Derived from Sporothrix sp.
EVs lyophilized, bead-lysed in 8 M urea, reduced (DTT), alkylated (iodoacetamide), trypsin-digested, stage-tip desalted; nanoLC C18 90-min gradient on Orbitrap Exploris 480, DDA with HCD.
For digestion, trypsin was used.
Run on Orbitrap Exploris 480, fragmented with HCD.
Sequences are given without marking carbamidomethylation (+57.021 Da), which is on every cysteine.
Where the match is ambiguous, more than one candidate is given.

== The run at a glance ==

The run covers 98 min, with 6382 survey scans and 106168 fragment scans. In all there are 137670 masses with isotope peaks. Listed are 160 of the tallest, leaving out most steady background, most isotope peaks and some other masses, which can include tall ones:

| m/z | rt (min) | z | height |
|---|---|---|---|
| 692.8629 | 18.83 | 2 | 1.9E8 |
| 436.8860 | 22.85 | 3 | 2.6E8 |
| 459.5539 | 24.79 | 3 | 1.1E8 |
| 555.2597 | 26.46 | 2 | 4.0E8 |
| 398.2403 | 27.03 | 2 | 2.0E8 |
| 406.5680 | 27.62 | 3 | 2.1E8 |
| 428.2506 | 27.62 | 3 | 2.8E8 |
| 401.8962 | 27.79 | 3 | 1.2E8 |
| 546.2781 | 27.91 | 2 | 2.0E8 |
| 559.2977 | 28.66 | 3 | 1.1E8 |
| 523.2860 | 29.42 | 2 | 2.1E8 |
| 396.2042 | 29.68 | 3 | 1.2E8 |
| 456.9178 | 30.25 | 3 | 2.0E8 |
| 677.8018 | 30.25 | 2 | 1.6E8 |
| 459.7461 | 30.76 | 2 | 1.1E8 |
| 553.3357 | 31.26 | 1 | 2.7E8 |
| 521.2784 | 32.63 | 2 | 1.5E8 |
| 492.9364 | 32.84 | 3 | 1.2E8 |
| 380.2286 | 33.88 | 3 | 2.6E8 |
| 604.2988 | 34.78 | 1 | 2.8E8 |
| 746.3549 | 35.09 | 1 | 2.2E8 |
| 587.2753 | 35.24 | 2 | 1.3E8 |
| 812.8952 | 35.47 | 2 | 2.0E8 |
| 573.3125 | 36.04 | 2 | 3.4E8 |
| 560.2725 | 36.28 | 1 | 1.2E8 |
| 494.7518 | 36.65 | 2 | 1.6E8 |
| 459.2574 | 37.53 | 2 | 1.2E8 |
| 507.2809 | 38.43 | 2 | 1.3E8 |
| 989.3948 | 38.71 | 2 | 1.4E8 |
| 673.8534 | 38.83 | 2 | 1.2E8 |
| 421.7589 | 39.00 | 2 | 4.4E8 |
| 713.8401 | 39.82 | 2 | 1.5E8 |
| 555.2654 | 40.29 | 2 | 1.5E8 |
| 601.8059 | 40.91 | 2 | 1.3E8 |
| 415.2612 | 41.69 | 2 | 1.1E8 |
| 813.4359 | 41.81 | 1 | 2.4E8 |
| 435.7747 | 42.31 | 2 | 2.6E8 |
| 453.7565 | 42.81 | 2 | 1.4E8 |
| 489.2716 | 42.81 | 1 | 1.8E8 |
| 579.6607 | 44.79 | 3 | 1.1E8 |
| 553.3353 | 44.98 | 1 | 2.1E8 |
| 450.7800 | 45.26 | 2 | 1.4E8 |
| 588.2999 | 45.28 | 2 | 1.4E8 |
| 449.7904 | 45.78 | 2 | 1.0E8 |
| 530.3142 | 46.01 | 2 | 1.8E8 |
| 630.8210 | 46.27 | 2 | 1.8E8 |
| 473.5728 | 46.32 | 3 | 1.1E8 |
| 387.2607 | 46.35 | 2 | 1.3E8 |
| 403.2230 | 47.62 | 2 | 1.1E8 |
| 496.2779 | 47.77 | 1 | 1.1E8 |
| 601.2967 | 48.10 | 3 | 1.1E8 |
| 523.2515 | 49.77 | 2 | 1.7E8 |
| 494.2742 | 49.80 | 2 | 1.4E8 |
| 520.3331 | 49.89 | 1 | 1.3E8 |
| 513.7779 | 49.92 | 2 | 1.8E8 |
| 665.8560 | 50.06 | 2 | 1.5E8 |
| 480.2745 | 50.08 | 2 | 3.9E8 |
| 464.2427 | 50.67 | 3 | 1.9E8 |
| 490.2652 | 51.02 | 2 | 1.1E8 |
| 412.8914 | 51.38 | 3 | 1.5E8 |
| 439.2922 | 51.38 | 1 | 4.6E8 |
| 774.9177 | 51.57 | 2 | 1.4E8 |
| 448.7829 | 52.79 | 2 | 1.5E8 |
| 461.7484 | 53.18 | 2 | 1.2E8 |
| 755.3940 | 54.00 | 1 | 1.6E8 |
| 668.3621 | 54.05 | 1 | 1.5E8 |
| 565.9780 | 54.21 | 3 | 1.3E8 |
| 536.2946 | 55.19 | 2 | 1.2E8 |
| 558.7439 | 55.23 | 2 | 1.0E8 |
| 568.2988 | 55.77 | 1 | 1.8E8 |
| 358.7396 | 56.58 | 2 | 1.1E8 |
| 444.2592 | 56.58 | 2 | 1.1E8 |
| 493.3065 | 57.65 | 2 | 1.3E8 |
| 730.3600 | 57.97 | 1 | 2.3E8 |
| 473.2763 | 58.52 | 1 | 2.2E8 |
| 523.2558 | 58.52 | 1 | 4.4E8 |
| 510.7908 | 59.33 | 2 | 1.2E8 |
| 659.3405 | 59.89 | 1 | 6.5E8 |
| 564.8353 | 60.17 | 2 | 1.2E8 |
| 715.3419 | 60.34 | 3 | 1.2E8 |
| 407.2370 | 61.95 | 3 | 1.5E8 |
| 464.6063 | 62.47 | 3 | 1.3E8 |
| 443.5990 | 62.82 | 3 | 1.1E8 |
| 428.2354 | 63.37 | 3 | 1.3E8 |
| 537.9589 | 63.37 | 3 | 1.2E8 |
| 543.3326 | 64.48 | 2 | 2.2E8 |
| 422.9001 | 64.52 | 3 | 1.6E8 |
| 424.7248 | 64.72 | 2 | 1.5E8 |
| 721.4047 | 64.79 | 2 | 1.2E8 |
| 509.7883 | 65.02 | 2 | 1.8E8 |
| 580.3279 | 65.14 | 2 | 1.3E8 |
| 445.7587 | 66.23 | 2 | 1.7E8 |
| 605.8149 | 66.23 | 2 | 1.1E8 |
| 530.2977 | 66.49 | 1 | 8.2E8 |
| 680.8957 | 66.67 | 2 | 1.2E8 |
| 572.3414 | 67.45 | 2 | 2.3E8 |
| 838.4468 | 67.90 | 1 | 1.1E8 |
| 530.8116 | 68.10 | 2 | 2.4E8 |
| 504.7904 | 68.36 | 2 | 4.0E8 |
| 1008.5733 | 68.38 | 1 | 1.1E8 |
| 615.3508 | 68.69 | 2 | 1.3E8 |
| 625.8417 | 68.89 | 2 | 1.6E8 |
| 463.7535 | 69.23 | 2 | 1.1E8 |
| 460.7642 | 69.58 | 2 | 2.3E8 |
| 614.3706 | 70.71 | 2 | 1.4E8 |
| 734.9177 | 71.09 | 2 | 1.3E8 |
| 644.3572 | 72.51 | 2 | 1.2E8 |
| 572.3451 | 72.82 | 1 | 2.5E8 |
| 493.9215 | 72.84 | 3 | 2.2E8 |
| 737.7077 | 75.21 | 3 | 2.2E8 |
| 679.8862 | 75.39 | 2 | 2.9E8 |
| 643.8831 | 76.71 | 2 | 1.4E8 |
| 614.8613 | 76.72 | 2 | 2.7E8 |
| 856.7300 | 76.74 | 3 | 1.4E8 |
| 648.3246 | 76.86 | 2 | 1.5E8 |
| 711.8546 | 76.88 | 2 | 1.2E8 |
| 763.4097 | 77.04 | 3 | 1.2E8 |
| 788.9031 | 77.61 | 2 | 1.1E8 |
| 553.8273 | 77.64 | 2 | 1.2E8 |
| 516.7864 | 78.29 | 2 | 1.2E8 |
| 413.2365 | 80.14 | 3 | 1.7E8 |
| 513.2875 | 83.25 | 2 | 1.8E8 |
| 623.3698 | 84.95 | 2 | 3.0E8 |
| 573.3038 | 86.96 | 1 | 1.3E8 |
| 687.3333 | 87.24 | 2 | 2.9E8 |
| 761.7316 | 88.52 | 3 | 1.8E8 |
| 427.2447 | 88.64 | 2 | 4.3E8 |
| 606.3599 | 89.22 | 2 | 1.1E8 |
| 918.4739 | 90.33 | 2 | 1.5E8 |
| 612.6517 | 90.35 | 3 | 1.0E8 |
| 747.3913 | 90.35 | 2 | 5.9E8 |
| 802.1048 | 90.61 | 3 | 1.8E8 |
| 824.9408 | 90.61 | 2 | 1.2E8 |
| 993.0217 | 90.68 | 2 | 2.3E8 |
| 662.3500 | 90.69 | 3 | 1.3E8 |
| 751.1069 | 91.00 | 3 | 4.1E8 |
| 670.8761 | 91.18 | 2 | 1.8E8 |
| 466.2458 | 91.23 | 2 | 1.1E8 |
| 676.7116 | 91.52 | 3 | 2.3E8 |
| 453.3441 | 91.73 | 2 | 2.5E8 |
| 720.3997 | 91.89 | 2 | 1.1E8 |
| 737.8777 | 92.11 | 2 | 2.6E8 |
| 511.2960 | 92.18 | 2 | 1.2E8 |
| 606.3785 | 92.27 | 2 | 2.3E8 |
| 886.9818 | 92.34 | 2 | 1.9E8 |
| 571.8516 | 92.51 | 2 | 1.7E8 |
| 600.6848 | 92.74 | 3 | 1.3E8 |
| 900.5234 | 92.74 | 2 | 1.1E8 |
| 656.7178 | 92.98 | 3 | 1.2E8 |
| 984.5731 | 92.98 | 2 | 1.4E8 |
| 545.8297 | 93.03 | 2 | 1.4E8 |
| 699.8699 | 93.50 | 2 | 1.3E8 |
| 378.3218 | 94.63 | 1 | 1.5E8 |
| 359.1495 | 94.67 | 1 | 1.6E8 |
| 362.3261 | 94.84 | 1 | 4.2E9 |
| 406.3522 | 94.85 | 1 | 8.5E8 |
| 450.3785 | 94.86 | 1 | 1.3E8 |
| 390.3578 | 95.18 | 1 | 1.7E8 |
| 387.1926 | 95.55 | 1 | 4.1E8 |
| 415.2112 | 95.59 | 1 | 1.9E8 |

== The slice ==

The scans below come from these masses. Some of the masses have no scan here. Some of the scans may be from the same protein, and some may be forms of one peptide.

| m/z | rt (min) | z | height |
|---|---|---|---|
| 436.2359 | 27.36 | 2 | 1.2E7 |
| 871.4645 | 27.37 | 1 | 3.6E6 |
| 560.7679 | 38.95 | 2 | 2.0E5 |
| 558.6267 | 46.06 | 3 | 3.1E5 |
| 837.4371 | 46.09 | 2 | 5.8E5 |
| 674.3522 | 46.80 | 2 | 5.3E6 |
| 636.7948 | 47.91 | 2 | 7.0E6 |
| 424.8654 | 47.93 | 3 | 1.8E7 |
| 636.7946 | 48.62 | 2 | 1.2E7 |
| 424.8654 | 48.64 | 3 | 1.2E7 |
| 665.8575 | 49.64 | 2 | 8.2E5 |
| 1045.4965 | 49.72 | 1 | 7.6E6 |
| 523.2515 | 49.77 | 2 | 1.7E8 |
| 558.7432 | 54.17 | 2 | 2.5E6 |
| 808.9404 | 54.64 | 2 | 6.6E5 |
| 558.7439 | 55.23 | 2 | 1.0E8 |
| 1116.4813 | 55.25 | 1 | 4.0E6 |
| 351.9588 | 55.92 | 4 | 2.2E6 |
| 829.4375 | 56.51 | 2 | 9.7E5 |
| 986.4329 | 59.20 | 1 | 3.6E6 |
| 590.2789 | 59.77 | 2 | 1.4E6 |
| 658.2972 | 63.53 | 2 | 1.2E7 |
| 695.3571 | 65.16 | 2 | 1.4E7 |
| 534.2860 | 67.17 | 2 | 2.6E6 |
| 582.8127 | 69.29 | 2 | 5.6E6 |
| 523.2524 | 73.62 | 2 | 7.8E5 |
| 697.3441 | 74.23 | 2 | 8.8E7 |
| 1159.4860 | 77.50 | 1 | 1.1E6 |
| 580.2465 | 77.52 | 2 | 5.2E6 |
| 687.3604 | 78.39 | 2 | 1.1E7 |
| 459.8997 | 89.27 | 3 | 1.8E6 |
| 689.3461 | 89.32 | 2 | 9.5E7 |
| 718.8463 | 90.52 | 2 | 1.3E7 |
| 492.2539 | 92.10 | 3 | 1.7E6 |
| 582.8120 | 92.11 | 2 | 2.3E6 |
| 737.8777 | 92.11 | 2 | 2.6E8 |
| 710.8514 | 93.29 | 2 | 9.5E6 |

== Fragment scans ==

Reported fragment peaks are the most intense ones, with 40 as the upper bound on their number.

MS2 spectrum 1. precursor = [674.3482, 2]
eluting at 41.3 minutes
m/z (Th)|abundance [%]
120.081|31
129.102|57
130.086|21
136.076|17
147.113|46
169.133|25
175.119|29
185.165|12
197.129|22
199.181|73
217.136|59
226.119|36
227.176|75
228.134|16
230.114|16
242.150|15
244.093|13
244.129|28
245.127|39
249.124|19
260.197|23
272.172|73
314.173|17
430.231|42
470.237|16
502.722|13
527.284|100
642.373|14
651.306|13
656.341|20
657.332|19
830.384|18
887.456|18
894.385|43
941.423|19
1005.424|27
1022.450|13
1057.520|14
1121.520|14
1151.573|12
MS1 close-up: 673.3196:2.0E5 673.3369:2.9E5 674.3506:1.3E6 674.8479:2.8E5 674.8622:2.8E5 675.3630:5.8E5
Ions assigned: 147.113: y1; 260.197: y2; 651.306: y5; 894.385: y7; 1022.450: y8; 1121.520: y9; 227.176: b2; 129.102: y1-H2O; 130.086: y1-NH3; 830.384: y7-CH4SO; 1005.424: y8-NH3; 502.722: y8-H2O++; 1057.520: y9-CH4SO; 199.181: a2
Top candidate: LLVQN[Deamidated]QDEM[Oxidation]IK (prob. 0.75) / LLVQNQ[Deamidated]DEM[Oxidation]IK (prob. 0.25)
From: ADP/ATP translocase (PET9, A0ABP0CNR1, Sporothrix eucalyptigena)

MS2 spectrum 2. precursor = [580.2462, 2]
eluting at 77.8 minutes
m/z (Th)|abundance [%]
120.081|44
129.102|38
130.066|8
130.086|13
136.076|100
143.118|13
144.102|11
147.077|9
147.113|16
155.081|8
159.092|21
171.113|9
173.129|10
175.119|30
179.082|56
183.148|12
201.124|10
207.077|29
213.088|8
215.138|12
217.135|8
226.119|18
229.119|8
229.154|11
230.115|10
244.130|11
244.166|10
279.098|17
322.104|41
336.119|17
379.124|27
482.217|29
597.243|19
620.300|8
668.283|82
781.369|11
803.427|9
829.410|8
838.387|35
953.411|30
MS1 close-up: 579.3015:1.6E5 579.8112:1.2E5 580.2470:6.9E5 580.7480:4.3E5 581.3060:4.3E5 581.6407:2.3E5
Ions assigned: 175.119: y1; 482.217: y3; 597.243: y4; 668.283: y5; 781.369: y6; 838.387: y7; 953.411: y8; 207.077: b1; 322.104: b2; 379.124: b3; 179.082: a1; 143.118: int. GI-CO; 171.113: int. GI; 120.081: F immonium; 136.076: Y immonium
Top candidate: [Carbamyl]-YDGIADCFR (prob. 0.90)
From: ADP/ATP translocase (PET9, A0ABP0CNR1, Sporothrix eucalyptigena)

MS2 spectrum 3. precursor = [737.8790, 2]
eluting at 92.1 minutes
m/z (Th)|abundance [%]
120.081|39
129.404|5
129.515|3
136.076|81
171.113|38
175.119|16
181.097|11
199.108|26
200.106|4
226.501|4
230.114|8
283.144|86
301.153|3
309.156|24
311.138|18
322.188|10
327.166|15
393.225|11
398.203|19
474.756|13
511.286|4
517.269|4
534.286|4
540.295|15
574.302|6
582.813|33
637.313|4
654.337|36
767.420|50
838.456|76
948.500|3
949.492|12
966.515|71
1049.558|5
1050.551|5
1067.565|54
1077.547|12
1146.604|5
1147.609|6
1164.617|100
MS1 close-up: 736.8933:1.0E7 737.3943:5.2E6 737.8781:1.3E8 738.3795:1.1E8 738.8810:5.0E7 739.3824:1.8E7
Ions assigned: 175.119: y1; 322.188: y2; 393.225: y3; 540.295: y4; 654.337: y5; 767.420: y6; 838.456: y7; 966.515: y8; 1067.565: y9; 534.286: y9++; 1164.617: y10; 582.813: y10++; 311.138: b2; 637.313: y5-NH3; 949.492: y8-NH3; 1049.558: y9-H2O; 1146.604: y10-H2O; 574.302: y10-NH3++; 283.144: a2; 171.113: int. PT-CO; 181.097: int. PT-H2O; 199.108: int. PT; 230.114: int. TQ; 301.153: int. TQA; 309.156: int. PTQ-H2O; 327.166: int. PTQ; 398.203: int. PTQA; 511.286: int. PTQAL; 120.081: F immonium; 136.076: Y immonium; 1147.609: y10-H2O isotope
Top candidate: YFPTQALNFAFR (prob. 0.99)
From: ADP/ATP translocase (PET9, A0ABP0CNR1, Sporothrix eucalyptigena)

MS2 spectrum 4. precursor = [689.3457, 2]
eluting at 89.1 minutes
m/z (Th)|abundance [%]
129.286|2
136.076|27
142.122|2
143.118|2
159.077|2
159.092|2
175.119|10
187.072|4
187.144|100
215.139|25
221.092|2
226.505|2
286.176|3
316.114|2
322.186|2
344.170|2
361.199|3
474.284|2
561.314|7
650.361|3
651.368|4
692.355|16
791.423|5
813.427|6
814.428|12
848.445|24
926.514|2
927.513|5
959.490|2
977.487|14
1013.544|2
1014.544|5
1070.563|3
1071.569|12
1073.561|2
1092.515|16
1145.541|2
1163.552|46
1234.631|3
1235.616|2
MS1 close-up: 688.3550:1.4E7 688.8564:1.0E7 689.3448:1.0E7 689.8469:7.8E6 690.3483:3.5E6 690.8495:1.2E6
Ions assigned: 175.119: y1; 361.199: y2; 474.284: y3; 561.314: y4; 692.355: y5; 791.423: y6; 848.445: y7; 977.487: y8; 1092.515: y9; 1163.552: y10; 215.139: b2; 286.176: b3; 344.170: y2-NH3; 1145.541: y10-H2O; 187.144: a2; 159.077: int. AD-CO; 187.072: int. AD; 316.114: int. ADE; 159.092: W immonium
Top candidate: TIADEGVMSLWR (prob. 0.99)
From: ADP/ATP translocase (PET9, A0ABP0CNR1, Sporothrix eucalyptigena)

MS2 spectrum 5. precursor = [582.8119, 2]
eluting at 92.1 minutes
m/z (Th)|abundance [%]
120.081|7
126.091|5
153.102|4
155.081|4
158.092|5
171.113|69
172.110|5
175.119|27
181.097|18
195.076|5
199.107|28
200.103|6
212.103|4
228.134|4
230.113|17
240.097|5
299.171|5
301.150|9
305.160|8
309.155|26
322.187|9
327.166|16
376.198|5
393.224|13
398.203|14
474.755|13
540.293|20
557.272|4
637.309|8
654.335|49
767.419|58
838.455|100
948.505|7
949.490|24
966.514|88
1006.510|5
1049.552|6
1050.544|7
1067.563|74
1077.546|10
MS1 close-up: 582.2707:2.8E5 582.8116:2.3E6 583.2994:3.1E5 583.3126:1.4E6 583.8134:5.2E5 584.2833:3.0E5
Relative to scan 3, the neutral mass is about 310.13 Da lighter. The two peak together, so the shorter may have broken off the longer in the ion source. Recurring here: scan 3's y2, y3, y4, y5, y6, y7, y8 and y9.
Ions assigned: 175.119: y1; 322.187: y2; 393.224: y3; 540.293: y4; 654.335: y5; 767.419: y6; 838.455: y7; 966.514: y8; 1067.563: y9; 199.107: b2; 327.166: b3; 398.203: b4; 158.092: y1-NH3; 305.160: y2-NH3; 376.198: y3-NH3; 637.309: y5-NH3; 949.490: y8-NH3; 1049.552: y9-H2O; 1050.544: y9-NH3; 181.097: b2-H2O; 309.155: b3-H2O; 171.113: a2; 299.171: a3; 200.103: int. QA; 212.103: int. TQ-H2O; 228.134: int. LN; 230.113: int. TQ; 301.150: int. TQA; 120.081: F immonium
Top candidate: PTQALNFAFR (prob. 0.99)
From: ADP/ATP translocase (PET9, A0ABP0CNR1, Sporothrix eucalyptigena)

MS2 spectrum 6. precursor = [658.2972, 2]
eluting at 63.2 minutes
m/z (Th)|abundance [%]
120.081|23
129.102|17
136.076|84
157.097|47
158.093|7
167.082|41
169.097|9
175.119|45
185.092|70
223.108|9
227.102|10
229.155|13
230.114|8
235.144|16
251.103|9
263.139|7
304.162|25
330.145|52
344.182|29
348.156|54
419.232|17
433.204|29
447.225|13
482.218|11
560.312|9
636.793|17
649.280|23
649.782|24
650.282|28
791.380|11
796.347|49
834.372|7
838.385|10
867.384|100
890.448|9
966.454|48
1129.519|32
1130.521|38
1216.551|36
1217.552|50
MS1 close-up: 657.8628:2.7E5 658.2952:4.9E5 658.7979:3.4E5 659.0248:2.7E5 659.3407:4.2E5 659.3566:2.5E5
Ions assigned: no assignments
Top candidate: no reliable match

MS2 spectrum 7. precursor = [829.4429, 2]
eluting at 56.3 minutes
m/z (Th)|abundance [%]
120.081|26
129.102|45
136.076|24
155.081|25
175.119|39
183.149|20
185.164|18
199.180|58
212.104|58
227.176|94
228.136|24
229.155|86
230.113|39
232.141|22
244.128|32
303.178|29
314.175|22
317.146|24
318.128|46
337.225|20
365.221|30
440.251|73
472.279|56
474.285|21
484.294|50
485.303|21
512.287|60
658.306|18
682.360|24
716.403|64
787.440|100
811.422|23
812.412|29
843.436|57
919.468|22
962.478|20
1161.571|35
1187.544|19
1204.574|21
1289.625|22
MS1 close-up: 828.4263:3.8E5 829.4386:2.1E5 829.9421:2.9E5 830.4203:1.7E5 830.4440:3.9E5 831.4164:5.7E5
Ions assigned: 175.119: y1; 232.141: y2; 303.178: y3; 962.478: y8; 1204.574: y10; 227.176: b2; 1187.544: y10-NH3; 658.306: y11-NH3++; 199.180: a2
Top candidate: LLVQNQDEMIK[Carbamyl]AGR (prob. 0.85)
From: ADP/ATP translocase (PET9, A0ABP0CNR1, Sporothrix eucalyptigena)

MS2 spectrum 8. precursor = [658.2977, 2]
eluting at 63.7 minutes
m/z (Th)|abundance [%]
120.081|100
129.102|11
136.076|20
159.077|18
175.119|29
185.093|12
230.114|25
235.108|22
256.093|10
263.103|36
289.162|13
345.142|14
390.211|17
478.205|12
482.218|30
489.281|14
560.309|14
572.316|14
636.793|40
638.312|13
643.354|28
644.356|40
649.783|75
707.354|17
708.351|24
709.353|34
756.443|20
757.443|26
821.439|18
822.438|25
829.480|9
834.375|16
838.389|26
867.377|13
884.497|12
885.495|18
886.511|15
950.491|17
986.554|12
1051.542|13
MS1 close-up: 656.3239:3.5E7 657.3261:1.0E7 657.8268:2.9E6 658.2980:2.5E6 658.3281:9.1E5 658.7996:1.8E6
Ions assigned: no assignments
Top candidate: unassigned

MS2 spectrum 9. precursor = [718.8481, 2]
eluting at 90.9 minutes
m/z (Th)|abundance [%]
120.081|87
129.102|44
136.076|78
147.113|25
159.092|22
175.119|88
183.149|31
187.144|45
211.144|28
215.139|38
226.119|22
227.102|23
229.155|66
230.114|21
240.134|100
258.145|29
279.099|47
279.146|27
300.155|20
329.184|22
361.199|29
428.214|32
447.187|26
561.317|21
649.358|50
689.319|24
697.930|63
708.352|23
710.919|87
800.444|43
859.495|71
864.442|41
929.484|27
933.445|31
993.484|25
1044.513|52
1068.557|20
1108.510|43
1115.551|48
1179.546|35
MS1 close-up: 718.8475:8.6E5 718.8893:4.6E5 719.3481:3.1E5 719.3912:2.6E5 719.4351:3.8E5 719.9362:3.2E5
Relative to scan 4, the neutral mass is about 59.00 Da heavier. Shared peaks include that scan's y1, y2 and y4.
Ions assigned: 175.119: y1; 361.199: y2; 561.317: y4; 708.352: y5; 864.442: y7; 993.484: y8; 1108.510: y9; 1179.546: y10; 258.145: b2; 329.184: b3; 800.444: y7-CH4SO; 929.484: y8-CH4SO; 1044.513: y9-CH4SO; 1115.551: y10-CH4SO; 240.134: b2-H2O; 300.155: int. IAD; 159.092: W immonium
Top candidate: [Carbamyl]-TIADEGVM[Oxidation]SLWR (prob. 0.85)
From: ADP/ATP translocase (PET9, A0ABP0CNR1, Sporothrix eucalyptigena)

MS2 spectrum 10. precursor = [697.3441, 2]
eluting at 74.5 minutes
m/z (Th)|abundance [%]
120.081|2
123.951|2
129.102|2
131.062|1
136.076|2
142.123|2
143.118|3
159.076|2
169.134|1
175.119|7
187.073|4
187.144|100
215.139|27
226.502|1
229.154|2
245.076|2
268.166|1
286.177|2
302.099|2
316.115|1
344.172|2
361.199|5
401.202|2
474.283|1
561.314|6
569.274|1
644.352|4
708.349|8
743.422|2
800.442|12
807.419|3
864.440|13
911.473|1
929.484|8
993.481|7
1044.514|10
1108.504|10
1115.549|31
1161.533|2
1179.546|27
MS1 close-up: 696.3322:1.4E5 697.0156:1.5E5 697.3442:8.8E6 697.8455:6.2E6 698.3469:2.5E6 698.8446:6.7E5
Against scan 4, this peptide measures about 16.00 Da heavier. Shared peaks include that scan's b2, b3, y1, y2, y3 and y4. Moved by the same mass: scan 4's y5 to 708.349, y6 to 807.419, y7 to 864.440, y8 to 993.481, y9 to 1108.504.
Ions assigned: 175.119: y1; 361.199: y2; 474.283: y3; 561.314: y4; 708.349: y5; 807.419: y6; 864.440: y7; 993.481: y8; 1108.504: y9; 1179.546: y10; 215.139: b2; 286.177: b3; 401.202: b4; 344.172: y2-NH3; 644.352: y5-CH4SO; 743.422: y6-CH4SO; 800.442: y7-CH4SO; 929.484: y8-CH4SO; 1044.514: y9-CH4SO; 1115.549: y10-CH4SO; 1161.533: y10-H2O; 268.166: b3-H2O; 187.144: a2; 159.076: int. AD-CO; 187.073: int. AD; 245.076: int. DE; 302.099: int. DEG; 316.115: int. ADE
Top candidate: TIADEGVM[Oxidation]SLWR (prob. 0.99)
From: ADP/ATP translocase (PET9, A0ABP0CNR1, Sporothrix eucalyptigena)

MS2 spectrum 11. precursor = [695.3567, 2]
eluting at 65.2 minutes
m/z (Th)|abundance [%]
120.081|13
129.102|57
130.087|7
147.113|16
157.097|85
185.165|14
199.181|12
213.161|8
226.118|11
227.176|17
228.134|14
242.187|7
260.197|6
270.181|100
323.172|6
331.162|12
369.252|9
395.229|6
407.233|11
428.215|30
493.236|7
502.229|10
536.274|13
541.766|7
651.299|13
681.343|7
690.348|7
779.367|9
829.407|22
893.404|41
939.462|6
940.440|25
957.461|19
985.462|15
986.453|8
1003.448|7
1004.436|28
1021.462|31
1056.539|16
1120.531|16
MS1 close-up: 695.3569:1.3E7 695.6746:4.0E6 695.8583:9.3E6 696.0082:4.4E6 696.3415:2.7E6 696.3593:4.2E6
Ions assigned: 147.113: y1; 260.197: y2; 407.233: y3; 536.274: y4; 651.299: y5; 779.367: y6; 893.404: y7; 1021.462: y8; 1120.531: y9; 157.097: b1; 270.181: b2; 369.252: b3; 130.087: y1-NH3; 829.407: y7-CH4SO; 957.461: y8-CH4SO; 1003.448: y8-H2O; 1004.436: y8-NH3; 502.229: y8-H2O++; 1056.539: y9-CH4SO; 129.102: a1; 242.187: a2; 185.165: int. LV-CO; 213.161: int. LV; 228.134: int. VQ
Top candidate: [Carbamyl]-LLVQNQDEM[Oxidation]IK (prob. 0.90)
From: ADP/ATP translocase (PET9, A0ABP0CNR1, Sporothrix eucalyptigena)

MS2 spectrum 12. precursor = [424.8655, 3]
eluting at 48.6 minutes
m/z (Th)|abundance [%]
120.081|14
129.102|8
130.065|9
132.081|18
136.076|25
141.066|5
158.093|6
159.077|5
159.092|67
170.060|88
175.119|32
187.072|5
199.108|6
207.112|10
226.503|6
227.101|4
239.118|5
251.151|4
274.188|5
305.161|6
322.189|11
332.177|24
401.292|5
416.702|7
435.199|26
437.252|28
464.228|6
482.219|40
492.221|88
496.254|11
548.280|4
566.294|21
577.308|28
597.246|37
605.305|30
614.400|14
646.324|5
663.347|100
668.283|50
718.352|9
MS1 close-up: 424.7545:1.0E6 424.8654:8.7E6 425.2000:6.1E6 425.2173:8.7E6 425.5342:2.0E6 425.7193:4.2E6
Compared with scan 2, this peptide measures about 113.10 Da heavier. Shared peaks include that scan's y1, y3, y4 and y5. Moved by the same mass: that scan's b2 to 435.199 (b3 here), b3 to 492.221 (b4 here).
Ions assigned: 175.119: y1; 322.189: y2; 482.219: y3; 597.246: y4; 668.283: y5; 435.199: b3; 492.221: b4; 605.305: b5; 158.093: y1-NH3; 305.161: y2-NH3; 464.228: a4; 577.308: a5; 159.077: int. AD-CO; 187.072: int. AD; 120.081: F immonium; 136.076: Y immonium
Top candidate: RYDGIADCFR (prob. 0.99)
From: ADP/ATP translocase (PET9, A0ABP0CNR1, Sporothrix eucalyptigena)

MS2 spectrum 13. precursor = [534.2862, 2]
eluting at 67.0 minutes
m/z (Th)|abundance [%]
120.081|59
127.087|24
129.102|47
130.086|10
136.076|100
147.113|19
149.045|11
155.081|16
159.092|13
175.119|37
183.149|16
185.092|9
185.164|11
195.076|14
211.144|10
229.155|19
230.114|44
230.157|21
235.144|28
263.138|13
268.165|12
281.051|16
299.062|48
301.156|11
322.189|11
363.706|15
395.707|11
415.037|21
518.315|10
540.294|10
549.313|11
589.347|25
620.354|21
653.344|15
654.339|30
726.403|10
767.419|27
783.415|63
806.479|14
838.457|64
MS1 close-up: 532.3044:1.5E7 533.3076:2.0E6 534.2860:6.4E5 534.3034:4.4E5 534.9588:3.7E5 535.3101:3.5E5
Relative to scan 5, this peptide measures about 97.05 Da lighter. Recurring here: that scan's y1, y2, y4, y5, y6 and y7. Shifted by that mass: that scan's b3 to 230.114 (b2 here), b4 to 301.156 (b3 here).
Ions assigned: 175.119: y1; 322.189: y2; 540.294: y4; 654.339: y5; 767.419: y6; 838.457: y7; 230.114: b2; 301.156: b3; 120.081: F immonium
Top candidate: TQALNFAFR (prob. 0.99)
From: ADP/ATP translocase (PET9, A0ABP0CNR1, Sporothrix eucalyptigena)

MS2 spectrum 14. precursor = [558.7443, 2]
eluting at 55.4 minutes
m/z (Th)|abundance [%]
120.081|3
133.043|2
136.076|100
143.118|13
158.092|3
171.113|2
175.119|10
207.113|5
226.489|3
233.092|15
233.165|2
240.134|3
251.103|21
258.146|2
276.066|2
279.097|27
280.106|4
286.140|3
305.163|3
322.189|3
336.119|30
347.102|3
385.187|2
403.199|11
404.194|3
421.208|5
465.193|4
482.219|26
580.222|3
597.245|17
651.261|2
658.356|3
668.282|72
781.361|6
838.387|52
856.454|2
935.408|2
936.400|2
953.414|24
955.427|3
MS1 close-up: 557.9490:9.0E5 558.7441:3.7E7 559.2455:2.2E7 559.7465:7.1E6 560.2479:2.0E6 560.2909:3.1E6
Compared with scan 2, the neutral mass is about 43.00 Da lighter. Shared peaks include scan 2's y1, y3, y4, y5, y6, y7 and y8. Shifted by that mass: that scan's b2 to 279.097, b3 to 336.119.
Ions assigned: 175.119: y1; 322.189: y2; 482.219: y3; 597.245: y4; 668.282: y5; 781.361: y6; 838.387: y7; 953.414: y8; 279.097: b2; 336.119: b3; 158.092: y1-NH3; 305.163: y2-NH3; 465.193: y3-NH3; 580.222: y4-NH3; 651.261: y5-NH3; 935.408: y8-H2O; 251.103: a2; 143.118: int. GI-CO; 171.113: int. GI; 276.066: int. DC; 286.140: int. DGI; 347.102: int. ADC; 120.081: F immonium; 133.043: C(cam) immonium; 136.076: Y immonium
Top candidate: YDGIADCFR (prob. 0.99)
From: ADP/ATP translocase (PET9, A0ABP0CNR1, Sporothrix eucalyptigena)

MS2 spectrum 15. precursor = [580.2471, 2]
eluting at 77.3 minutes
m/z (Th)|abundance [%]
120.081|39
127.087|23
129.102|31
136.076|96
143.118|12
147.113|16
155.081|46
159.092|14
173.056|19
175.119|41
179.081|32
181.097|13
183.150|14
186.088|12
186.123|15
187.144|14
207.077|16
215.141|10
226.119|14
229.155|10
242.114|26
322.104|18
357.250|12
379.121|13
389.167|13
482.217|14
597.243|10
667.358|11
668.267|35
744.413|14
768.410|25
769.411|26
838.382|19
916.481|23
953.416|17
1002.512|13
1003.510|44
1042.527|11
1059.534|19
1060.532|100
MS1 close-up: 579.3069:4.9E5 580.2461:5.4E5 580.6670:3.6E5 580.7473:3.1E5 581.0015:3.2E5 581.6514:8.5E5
Same precursor as scan 2. The peaks in common include scan 2's b1, b2, b3, y1, y3, y4, y7 and y8.
Ions assigned: 175.119: y1; 482.217: y3; 597.243: y4; 838.382: y7; 953.416: y8; 207.077: b1; 322.104: b2; 379.121: b3; 179.081: a1; 120.081: F immonium; 136.076: Y immonium
Top candidate: [Carbamyl]-YDGIADCFR (prob. 0.85)
From: ADP/ATP translocase (PET9, A0ABP0CNR1, Sporothrix eucalyptigena)

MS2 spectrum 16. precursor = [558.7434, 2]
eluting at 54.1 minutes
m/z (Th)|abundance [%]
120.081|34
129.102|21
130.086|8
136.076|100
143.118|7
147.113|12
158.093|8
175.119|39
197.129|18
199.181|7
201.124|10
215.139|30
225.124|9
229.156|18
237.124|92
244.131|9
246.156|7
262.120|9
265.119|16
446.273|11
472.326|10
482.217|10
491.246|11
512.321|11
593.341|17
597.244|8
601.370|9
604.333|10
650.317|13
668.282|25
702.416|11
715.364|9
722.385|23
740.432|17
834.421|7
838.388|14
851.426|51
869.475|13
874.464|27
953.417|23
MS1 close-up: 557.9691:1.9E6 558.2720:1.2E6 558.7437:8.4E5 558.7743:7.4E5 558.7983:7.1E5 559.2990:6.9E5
The same precursor as scan 14. Shared peaks include that scan's y1, y3, y4, y5, y7 and y8.
Ions assigned: 175.119: y1; 482.217: y3; 597.244: y4; 668.282: y5; 838.388: y7; 953.417: y8; 158.093: y1-NH3; 120.081: F immonium; 136.076: Y immonium
Top candidate: YDGIADCFR (prob. 0.99)
From: ADP/ATP translocase (PET9, A0ABP0CNR1, Sporothrix eucalyptigena)

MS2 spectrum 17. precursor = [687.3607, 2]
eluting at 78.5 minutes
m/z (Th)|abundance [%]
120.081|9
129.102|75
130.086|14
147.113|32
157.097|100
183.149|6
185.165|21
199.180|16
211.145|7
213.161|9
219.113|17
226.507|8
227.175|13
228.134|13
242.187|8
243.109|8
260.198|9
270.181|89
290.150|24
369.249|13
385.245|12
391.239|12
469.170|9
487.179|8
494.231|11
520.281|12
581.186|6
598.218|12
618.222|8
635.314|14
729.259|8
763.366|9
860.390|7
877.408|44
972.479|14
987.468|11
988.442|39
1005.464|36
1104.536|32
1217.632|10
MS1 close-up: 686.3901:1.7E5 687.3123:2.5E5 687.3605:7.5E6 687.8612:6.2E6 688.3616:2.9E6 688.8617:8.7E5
Relative to scan 11, this peptide measures about 15.99 Da lighter. Recurring here: scan 11's b1, b2, b3, y1 and y2. Moved by the same mass: scan 11's y3 to 391.239, y4 to 520.281, y5 to 635.314, y6 to 763.366, y7 to 877.408.
Ions assigned: 147.113: y1; 260.198: y2; 391.239: y3; 520.281: y4; 635.314: y5; 763.366: y6; 877.408: y7; 1005.464: y8; 1104.536: y9; 1217.632: y10; 157.097: b1; 270.181: b2; 369.249: b3; 130.086: y1-NH3; 860.390: y7-NH3; 988.442: y8-NH3; 494.231: y8-H2O++; 129.102: a1; 242.187: a2; 185.165: int. LV-CO; 213.161: int. LV; 228.134: int. VQ; 243.109: int. QN; 487.179: int. NQDE
Top candidate: [Carbamyl]-LLVQNQDEMIK (prob. 0.90)
From: ADP/ATP translocase (PET9, A0ABP0CNR1, Sporothrix eucalyptigena)

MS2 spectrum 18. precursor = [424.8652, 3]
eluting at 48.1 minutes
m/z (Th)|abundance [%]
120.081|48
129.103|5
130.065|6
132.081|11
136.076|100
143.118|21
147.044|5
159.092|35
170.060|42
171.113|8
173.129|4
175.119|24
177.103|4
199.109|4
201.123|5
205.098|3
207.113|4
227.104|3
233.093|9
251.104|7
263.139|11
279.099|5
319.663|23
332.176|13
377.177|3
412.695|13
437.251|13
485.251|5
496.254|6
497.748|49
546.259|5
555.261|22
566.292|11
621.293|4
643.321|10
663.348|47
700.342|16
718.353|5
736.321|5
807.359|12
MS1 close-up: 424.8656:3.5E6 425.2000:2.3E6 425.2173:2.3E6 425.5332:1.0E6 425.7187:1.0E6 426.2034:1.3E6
Ions assigned: 175.119: y1; 319.663: y4++; 377.177: y5++; 412.695: y6++; 497.748: y8++; 555.261: y9++; 279.099: b2; 621.293: y4-NH3; 736.321: y5-NH3; 807.359: y6-NH3; 546.259: y9-H2O++; 251.104: a2; 143.118: int. GI-CO; 171.113: int. GI; 120.081: F immonium; 136.076: Y immonium
Top candidate: YDGIADCFRR (prob. 0.95)
From: ADP/ATP translocase (PET9, A0ABP0CNR1, Sporothrix eucalyptigena)

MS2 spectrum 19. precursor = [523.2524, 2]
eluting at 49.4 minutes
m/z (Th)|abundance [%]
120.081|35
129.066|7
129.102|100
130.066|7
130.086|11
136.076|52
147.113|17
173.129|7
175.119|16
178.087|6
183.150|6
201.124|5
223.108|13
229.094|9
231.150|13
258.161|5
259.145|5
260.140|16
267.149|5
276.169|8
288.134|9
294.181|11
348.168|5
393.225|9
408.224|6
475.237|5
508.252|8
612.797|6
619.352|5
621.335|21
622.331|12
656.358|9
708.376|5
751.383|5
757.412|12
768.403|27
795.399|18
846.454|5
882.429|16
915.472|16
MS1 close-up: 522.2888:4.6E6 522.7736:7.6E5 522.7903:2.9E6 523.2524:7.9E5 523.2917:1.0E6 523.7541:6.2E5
Ions assigned: 175.119: y1; 393.225: y3; 508.252: y4; 621.335: y5; 795.399: y7; 882.429: y8; 223.108: a2; 120.081: F immonium; 136.076: Y immonium
Top candidate: YSSSLDAFR (prob. 0.99)
From: a variant or close relative of ADP/ATP translocase (PET9, A0ABP0CNR1, Sporothrix eucalyptigena)

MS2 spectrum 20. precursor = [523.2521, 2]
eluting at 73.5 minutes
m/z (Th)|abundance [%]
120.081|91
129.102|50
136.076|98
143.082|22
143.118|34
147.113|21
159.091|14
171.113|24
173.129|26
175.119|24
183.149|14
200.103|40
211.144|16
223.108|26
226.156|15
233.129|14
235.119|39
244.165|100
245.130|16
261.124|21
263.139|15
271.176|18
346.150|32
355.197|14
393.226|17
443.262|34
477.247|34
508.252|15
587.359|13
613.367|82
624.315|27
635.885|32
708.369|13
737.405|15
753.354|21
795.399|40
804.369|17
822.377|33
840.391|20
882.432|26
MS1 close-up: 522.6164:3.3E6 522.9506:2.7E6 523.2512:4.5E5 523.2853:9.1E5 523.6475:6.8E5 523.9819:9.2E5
Same precursor as scan 19, but 24 min later. The peaks in common include that scan's y1, y3, y4, y7 and y8.
Ions assigned: 175.119: y1; 393.226: y3; 508.252: y4; 708.369: y6; 795.399: y7; 882.432: y8; 223.108: a2; 120.081: F immonium; 136.076: Y immonium
Top candidate: YSSSLDAFR (prob. 0.99)
From: a variant or close relative of ADP/ATP translocase (PET9, A0ABP0CNR1, Sporothrix eucalyptigena)
Apparently also in the isolation window: HPELFESLGIAQPK, charge 3, m/z 522.62; its peaks: 147.113: y1; 235.119: b2; 244.165: y2; 443.262: y4; 477.247: b4; 613.367: y6; 624.315: b5; 753.354: b6; 840.391: b7

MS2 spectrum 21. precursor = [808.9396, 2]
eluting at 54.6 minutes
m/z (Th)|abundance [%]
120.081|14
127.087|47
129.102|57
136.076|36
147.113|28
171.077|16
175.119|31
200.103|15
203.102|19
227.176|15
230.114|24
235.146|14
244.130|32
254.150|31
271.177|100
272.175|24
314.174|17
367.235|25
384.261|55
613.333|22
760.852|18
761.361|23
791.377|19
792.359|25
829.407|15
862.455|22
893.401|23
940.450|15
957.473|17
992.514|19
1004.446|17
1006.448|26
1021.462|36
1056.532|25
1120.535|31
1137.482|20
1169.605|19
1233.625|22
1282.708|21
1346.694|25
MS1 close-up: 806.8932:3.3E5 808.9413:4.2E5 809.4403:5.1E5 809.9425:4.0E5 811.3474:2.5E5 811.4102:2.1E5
Relative to scan 11, the neutral mass is about 227.17 Da heavier. The peaks in common include that scan's y1, y7, y8 and y9. Shifted by that mass: that scan's b1 to 384.261 (b3 here).
Ions assigned: 147.113: y1; 893.401: y7; 1021.462: y8; 1120.535: y9; 1233.625: y10; 1346.694: y11; 271.177: b2; 384.261: b3; 129.102: y1-H2O; 761.361: y6-H2O; 829.407: y7-CH4SO; 1004.446: y8-NH3; 1056.532: y9-CH4SO; 1282.708: y11-CH4SO; 254.150: b2-NH3; 367.235: b3-NH3
Top candidate: [Carbamyl]-VKLLVQNQDEM[Oxidation]IK (prob. 0.60) / VK[Carbamyl]LLVQNQDEM[Oxidation]IK (prob. 0.20)
From: ADP/ATP translocase (PET9, A0ABP0CNR1, Sporothrix eucalyptigena)

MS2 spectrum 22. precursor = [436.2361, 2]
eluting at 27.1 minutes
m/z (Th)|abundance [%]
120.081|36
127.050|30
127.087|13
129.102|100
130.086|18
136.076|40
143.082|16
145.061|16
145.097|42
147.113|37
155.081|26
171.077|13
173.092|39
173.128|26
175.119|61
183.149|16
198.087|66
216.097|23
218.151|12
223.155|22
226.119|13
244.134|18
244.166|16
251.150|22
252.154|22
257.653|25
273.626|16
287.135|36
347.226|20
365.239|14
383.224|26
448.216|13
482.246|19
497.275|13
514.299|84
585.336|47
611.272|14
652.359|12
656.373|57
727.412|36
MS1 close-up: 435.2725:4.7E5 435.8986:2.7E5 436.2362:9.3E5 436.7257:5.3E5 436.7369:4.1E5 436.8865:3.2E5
Ions assigned: 175.119: y1; 514.299: y4; 257.653: y4++; 585.336: y5; 656.373: y6; 727.412: y7; 145.061: b1; 216.097: b2; 287.135: b3; 497.275: y4-NH3; 198.087: b2-H2O
Top candidate: [Carbamyl]-TAAAPIER (prob. 0.90)
From: ADP/ATP translocase (PET9, A0ABP0CNR1, Sporothrix eucalyptigena)

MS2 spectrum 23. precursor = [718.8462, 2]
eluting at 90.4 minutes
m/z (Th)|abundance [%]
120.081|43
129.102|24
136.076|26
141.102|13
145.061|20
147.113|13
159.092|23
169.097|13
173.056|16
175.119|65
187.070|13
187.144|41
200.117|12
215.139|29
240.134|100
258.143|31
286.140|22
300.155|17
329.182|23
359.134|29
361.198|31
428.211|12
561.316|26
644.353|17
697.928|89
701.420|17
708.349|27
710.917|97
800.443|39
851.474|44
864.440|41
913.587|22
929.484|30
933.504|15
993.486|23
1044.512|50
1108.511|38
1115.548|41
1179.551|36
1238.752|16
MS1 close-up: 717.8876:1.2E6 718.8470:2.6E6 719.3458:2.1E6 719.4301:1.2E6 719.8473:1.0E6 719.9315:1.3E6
Same precursor as scan 9. The peaks in common include that scan's y1, y2, y4, y5, y7, y8, y9 and y10.
Ions assigned: 175.119: y1; 361.198: y2; 561.316: y4; 708.349: y5; 864.440: y7; 993.486: y8; 1108.511: y9; 1179.551: y10; 145.061: b1; 258.143: b2; 329.182: b3; 644.353: y5-CH4SO; 800.443: y7-CH4SO; 929.484: y8-CH4SO; 1044.512: y9-CH4SO; 1115.548: y10-CH4SO; 240.134: b2-H2O; 286.140: int. EGV; 300.155: int. IAD; 159.092: W immonium
Top candidate: [Carbamyl]-TIADEGVM[Oxidation]SLWR (prob. 0.90)
From: ADP/ATP translocase (PET9, A0ABP0CNR1, Sporothrix eucalyptigena)

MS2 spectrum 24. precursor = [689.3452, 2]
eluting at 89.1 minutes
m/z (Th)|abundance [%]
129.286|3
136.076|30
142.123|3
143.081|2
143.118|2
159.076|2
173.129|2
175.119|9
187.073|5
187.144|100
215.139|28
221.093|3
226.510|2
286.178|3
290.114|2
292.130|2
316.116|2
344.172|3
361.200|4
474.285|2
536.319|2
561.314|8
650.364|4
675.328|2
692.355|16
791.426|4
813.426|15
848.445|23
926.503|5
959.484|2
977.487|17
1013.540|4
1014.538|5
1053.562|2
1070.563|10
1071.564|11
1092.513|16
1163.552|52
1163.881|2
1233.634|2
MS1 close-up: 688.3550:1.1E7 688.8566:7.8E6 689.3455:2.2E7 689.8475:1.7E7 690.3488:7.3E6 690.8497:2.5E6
Same precursor as scan 4 and at about the same time. The peaks in common include scan 4's y3, y4, y5, y6, y7, y8, y9 and y10.
Ions assigned: 175.119: y1; 361.200: y2; 474.285: y3; 561.314: y4; 692.355: y5; 791.426: y6; 848.445: y7; 977.487: y8; 1092.513: y9; 1163.552: y10; 215.139: b2; 286.178: b3; 344.172: y2-NH3; 675.328: y5-NH3; 959.484: y8-H2O; 187.144: a2; 159.076: int. AD-CO; 187.073: int. AD; 316.116: int. ADE
Top candidate: TIADEGVMSLWR (prob. 0.99)
From: ADP/ATP translocase (PET9, A0ABP0CNR1, Sporothrix eucalyptigena)

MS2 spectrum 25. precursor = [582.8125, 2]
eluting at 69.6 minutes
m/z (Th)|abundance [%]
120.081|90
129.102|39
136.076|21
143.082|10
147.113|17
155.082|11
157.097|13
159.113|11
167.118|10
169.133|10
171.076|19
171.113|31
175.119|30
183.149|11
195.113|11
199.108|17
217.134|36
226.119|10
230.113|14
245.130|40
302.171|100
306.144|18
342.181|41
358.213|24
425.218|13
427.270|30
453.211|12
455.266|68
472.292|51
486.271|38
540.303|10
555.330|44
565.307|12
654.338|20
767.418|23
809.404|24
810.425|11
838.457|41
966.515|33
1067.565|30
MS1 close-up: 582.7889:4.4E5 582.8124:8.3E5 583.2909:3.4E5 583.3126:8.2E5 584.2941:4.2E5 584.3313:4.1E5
The same precursor as scan 5, but 23 min earlier. Recurring here: that scan's b2, y1, y5, y6, y7, y8 and y9.
Ions assigned: 175.119: y1; 654.338: y5; 767.418: y6; 838.457: y7; 966.515: y8; 1067.565: y9; 199.108: b2; 171.113: a2; 120.081: F immonium
Top candidate: PTQALNFAFR (prob. 0.99)
From: ADP/ATP translocase (PET9, A0ABP0CNR1, Sporothrix eucalyptigena)

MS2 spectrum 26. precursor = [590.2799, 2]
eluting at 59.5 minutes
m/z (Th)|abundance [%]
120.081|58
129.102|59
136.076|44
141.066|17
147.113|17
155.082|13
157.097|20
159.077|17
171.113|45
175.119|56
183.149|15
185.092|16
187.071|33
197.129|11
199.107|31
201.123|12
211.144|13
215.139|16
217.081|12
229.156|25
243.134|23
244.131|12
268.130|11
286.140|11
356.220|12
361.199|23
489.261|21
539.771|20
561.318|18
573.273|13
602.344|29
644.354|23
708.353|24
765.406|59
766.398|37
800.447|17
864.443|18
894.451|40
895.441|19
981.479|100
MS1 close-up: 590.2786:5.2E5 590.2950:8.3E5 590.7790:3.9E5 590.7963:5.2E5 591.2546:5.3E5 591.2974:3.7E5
Against scan 10, this peptide measures about 214.13 Da lighter. The peaks in common include scan 10's y1, y2, y4, y5 and y7. Shifted by that mass: scan 10's b4 to 187.071 (b2 here).
Ions assigned: 175.119: y1; 361.199: y2; 561.318: y4; 708.353: y5; 864.443: y7; 187.071: b2; 644.354: y5-CH4SO; 800.447: y7-CH4SO; 159.077: a2
Top candidate: ADEGVM[Oxidation]SLWR (prob. 0.99)
From: ADP/ATP translocase (PET9, A0ABP0CNR1, Sporothrix eucalyptigena)

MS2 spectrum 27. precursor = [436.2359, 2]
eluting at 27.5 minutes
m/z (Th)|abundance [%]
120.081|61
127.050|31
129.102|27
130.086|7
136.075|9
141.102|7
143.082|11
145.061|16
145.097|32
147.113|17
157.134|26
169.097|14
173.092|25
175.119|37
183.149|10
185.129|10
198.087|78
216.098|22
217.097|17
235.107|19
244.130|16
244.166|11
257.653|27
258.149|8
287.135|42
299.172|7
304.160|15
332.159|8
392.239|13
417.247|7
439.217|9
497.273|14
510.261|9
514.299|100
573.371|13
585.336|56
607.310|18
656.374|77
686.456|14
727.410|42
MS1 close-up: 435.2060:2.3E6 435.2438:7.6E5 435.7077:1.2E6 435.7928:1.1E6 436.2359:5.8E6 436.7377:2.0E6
Same precursor as scan 22 and at about the same time. The peaks in common include scan 22's b2, b3, y1, y4, y4++, y5, y6 and y7.
Ions assigned: 175.119: y1; 304.160: y2; 417.247: y3; 514.299: y4; 257.653: y4++; 585.336: y5; 656.374: y6; 727.410: y7; 145.061: b1; 216.098: b2; 287.135: b3; 497.273: y4-NH3; 198.087: b2-H2O; 141.102: int. AP-CO; 143.082: int. AA; 169.097: int. AP
Top candidate: [Carbamyl]-TAAAPIER (prob. 0.90)
From: ADP/ATP translocase (PET9, A0ABP0CNR1, Sporothrix eucalyptigena)

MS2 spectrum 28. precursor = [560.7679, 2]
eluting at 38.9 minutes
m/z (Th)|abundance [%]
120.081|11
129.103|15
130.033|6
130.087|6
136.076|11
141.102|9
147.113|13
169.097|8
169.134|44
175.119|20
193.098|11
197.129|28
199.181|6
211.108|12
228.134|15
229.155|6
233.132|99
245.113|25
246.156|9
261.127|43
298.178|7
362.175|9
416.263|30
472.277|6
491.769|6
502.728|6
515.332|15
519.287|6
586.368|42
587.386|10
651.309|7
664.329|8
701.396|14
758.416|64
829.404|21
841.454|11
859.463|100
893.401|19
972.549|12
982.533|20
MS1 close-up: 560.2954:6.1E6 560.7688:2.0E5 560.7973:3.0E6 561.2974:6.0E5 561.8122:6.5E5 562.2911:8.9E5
Relative to scan 11, this peptide measures about 269.18 Da lighter. The peaks in common include that scan's y1, y5 and y7.
Ions assigned: 147.113: y1; 651.309: y5; 893.401: y7; 228.134: b2; 129.103: y1-H2O; 130.087: y1-NH3; 472.277: y4-CH4SO; 829.404: y7-CH4SO; 502.728: y8-NH3++; 211.108: b2-NH3
Top candidate: VQNQDEM[Oxidation]IK (prob. 0.60)
From: ADP/ATP translocase (PET9, A0ABP0CNR1, Sporothrix eucalyptigena), if the peptide is right

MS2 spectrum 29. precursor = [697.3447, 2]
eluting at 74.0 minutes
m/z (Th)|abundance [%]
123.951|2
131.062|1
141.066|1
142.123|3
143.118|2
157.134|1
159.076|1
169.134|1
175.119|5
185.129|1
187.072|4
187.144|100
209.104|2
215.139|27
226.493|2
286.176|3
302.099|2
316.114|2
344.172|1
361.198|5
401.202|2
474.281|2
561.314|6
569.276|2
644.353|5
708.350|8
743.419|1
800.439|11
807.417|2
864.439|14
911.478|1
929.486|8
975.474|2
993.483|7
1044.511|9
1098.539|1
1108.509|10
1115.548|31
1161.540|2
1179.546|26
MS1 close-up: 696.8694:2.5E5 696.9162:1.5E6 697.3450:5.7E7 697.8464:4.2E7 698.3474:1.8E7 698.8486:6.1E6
The same precursor as scan 10. Shared peaks include that scan's y3, y4, y5, y6, y7, y8, y9 and y10.
Ions assigned: 175.119: y1; 361.198: y2; 474.281: y3; 561.314: y4; 708.350: y5; 807.417: y6; 864.439: y7; 993.483: y8; 1108.509: y9; 1179.546: y10; 215.139: b2; 286.176: b3; 401.202: b4; 344.172: y2-NH3; 644.353: y5-CH4SO; 743.419: y6-CH4SO; 800.439: y7-CH4SO; 929.486: y8-CH4SO; 975.474: y8-H2O; 1044.511: y9-CH4SO; 1115.548: y10-CH4SO; 1161.540: y10-H2O; 187.144: a2; 157.134: int. IA-CO; 159.076: int. AD-CO; 185.129: int. IA; 187.072: int. AD; 302.099: int. DEG; 316.114: int. ADE
Top candidate: TIADEGVM[Oxidation]SLWR (prob. 0.99)
From: ADP/ATP translocase (PET9, A0ABP0CNR1, Sporothrix eucalyptigena)

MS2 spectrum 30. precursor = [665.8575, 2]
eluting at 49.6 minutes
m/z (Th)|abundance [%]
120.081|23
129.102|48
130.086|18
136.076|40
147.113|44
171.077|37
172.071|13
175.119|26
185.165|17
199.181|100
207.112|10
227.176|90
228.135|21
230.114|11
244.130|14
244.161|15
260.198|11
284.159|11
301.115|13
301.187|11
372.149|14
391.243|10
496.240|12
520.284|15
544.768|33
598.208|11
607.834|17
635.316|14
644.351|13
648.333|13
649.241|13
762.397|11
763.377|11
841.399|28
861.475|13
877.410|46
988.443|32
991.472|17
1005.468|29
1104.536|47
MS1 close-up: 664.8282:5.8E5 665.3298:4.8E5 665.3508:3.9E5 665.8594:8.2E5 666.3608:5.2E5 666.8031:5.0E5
Against scan 17, this peptide measures about 43.01 Da lighter. Shared peaks include that scan's y2, y3, y4, y5, y6, y7, y8 and y9. Moved by the same mass: that scan's b2 to 227.176.
Ions assigned: 147.113: y1; 260.198: y2; 391.243: y3; 520.284: y4; 635.316: y5; 763.377: y6; 877.410: y7; 1005.468: y8; 1104.536: y9; 227.176: b2; 129.102: y1-H2O; 130.086: y1-NH3; 988.443: y8-NH3; 199.181: a2; 228.135: int. VQ
Top candidate: LLVQNQDEMIK (prob. 0.99)
From: ADP/ATP translocase (PET9, A0ABP0CNR1, Sporothrix eucalyptigena)

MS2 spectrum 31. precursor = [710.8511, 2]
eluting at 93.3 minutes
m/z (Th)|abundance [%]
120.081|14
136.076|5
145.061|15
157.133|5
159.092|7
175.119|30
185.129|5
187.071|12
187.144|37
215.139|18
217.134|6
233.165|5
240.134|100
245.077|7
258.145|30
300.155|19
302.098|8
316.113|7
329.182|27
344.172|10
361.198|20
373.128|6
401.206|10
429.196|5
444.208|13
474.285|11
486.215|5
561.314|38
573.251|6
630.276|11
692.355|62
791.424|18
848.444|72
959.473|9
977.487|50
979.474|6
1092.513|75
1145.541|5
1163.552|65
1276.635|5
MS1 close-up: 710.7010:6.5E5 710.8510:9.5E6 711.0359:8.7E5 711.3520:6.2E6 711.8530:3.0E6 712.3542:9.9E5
Relative to scan 23, this peptide measures about 15.99 Da lighter. Recurring here: scan 23's b1, b2, b3, y1, y2 and y4. Shifted by that mass: scan 23's y5 to 692.355, y7 to 848.444, y8 to 977.487, y9 to 1092.513, y10 to 1163.552.
Ions assigned: 175.119: y1; 361.198: y2; 474.285: y3; 561.314: y4; 692.355: y5; 791.424: y6; 848.444: y7; 977.487: y8; 1092.513: y9; 1163.552: y10; 1276.635: y11; 145.061: b1; 258.145: b2; 329.182: b3; 444.208: b4; 573.251: b5; 630.276: b6; 344.172: y2-NH3; 959.473: y8-H2O; 1145.541: y10-H2O; 240.134: b2-H2O; 157.133: int. IA-CO; 185.129: int. IA; 187.071: int. AD; 245.077: int. DE; 300.155: int. IAD; 302.098: int. DEG; 316.113: int. ADE; 429.196: int. IADE; 159.092: W immonium
Top candidate: [Carbamyl]-TIADEGVMSLWR (prob. 0.90)
From: ADP/ATP translocase (PET9, A0ABP0CNR1, Sporothrix eucalyptigena)

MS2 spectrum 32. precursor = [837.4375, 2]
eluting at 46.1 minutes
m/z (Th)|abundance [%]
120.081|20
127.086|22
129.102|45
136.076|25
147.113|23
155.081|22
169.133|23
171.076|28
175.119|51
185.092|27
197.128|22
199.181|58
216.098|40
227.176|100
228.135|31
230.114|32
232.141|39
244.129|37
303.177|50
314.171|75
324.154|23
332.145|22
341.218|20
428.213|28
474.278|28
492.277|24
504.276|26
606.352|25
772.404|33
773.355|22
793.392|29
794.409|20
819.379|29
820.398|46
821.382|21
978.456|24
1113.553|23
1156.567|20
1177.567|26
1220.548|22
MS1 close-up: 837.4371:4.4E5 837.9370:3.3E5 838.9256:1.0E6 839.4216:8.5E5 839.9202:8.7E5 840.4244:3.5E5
Against scan 7, this peptide measures about 15.99 Da heavier. Recurring here: scan 7's b2, y1, y2 and y3. Moved by the same mass: that scan's y8 to 978.456.
Ions assigned: 175.119: y1; 232.141: y2; 303.177: y3; 474.278: y4; 978.456: y8; 227.176: b2; 1156.567: y10-CH4SO; 794.409: b7-NH3; 199.181: a2; 341.218: int. LVQ
Top candidate: LLVQNQDEM[Oxidation]IK[Carbamyl]AGR (prob. 0.90)
From: ADP/ATP translocase (PET9, A0ABP0CNR1, Sporothrix eucalyptigena)

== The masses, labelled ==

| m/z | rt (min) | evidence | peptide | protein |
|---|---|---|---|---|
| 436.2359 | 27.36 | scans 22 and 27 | [Carbamyl]-TAAAPIER | PET9 |
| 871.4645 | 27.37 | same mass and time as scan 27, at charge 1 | [Carbamyl]-TAAAPIER | PET9 |
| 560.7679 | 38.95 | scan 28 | VQNQDEM[Oxidation]IK (uncertain) | PET9, if the peptide is right |
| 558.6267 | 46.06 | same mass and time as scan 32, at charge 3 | LLVQNQDEM[Oxidation]IK[Carbamyl]AGR | PET9 |
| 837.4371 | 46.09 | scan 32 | LLVQNQDEM[Oxidation]IK[Carbamyl]AGR | PET9 |
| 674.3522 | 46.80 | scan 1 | LLVQN[Deamidated]QDEM[Oxidation]IK (site uncertain) | PET9 |
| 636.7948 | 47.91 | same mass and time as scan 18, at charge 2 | YDGIADCFRR | PET9 |
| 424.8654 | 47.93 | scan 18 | YDGIADCFRR | PET9 |
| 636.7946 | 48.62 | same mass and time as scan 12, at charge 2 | RYDGIADCFR | PET9 |
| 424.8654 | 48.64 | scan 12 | RYDGIADCFR | PET9 |
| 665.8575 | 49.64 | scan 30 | LLVQNQDEMIK | PET9 |
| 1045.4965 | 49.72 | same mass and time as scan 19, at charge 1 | YSSSLDAFR | a variant or close relative of PET9 |
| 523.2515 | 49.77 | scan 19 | YSSSLDAFR | a variant or close relative of PET9 |
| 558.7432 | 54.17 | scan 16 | YDGIADCFR | PET9 |
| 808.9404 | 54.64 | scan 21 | [Carbamyl]-VKLLVQNQDEM[Oxidation]IK (site uncertain) | PET9 |
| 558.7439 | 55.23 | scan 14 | YDGIADCFR | PET9 |
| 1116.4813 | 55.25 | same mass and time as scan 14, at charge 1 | YDGIADCFR | PET9 |
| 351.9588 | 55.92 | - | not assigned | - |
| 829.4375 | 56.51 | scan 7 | LLVQNQDEMIK[Carbamyl]AGR | PET9 |
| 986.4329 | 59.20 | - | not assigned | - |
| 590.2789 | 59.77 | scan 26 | ADEGVM[Oxidation]SLWR | PET9 |
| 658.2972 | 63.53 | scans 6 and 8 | not assigned | - |
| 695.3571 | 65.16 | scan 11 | [Carbamyl]-LLVQNQDEM[Oxidation]IK | PET9 |
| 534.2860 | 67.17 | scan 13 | TQALNFAFR | PET9 |
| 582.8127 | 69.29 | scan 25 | PTQALNFAFR | PET9 |
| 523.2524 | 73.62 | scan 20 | YSSSLDAFR | a variant or close relative of PET9 |
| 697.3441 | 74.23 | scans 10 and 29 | TIADEGVM[Oxidation]SLWR | PET9 |
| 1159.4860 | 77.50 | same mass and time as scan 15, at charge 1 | [Carbamyl]-YDGIADCFR | PET9 |
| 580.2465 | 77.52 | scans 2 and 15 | [Carbamyl]-YDGIADCFR | PET9 |
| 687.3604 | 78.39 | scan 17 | [Carbamyl]-LLVQNQDEMIK | PET9 |
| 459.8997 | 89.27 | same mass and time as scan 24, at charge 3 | TIADEGVMSLWR | PET9 |
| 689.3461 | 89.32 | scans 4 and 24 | TIADEGVMSLWR | PET9 |
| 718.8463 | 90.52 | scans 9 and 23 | [Carbamyl]-TIADEGVM[Oxidation]SLWR | PET9 |
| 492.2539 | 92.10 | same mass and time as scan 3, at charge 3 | YFPTQALNFAFR | PET9 |
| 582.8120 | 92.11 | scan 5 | PTQALNFAFR | PET9 |
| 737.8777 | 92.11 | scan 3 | YFPTQALNFAFR | PET9 |
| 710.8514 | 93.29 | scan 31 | [Carbamyl]-TIADEGVMSLWR | PET9 |

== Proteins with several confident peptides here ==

- Scans 1, 2, 3, 4, 5, 7, 9, 10, 11, 12, 13, 14, 15, 16, 17, 18, 19, 20, 21, 22, 23, 24, 25, 26, 27, 29, 30, 31 and 32: 13 peptides of ADP/ATP translocase (PET9, A0ABP0CNR1, Sporothrix eucalyptigena) or of its close relatives. Scan 28 may belong here too.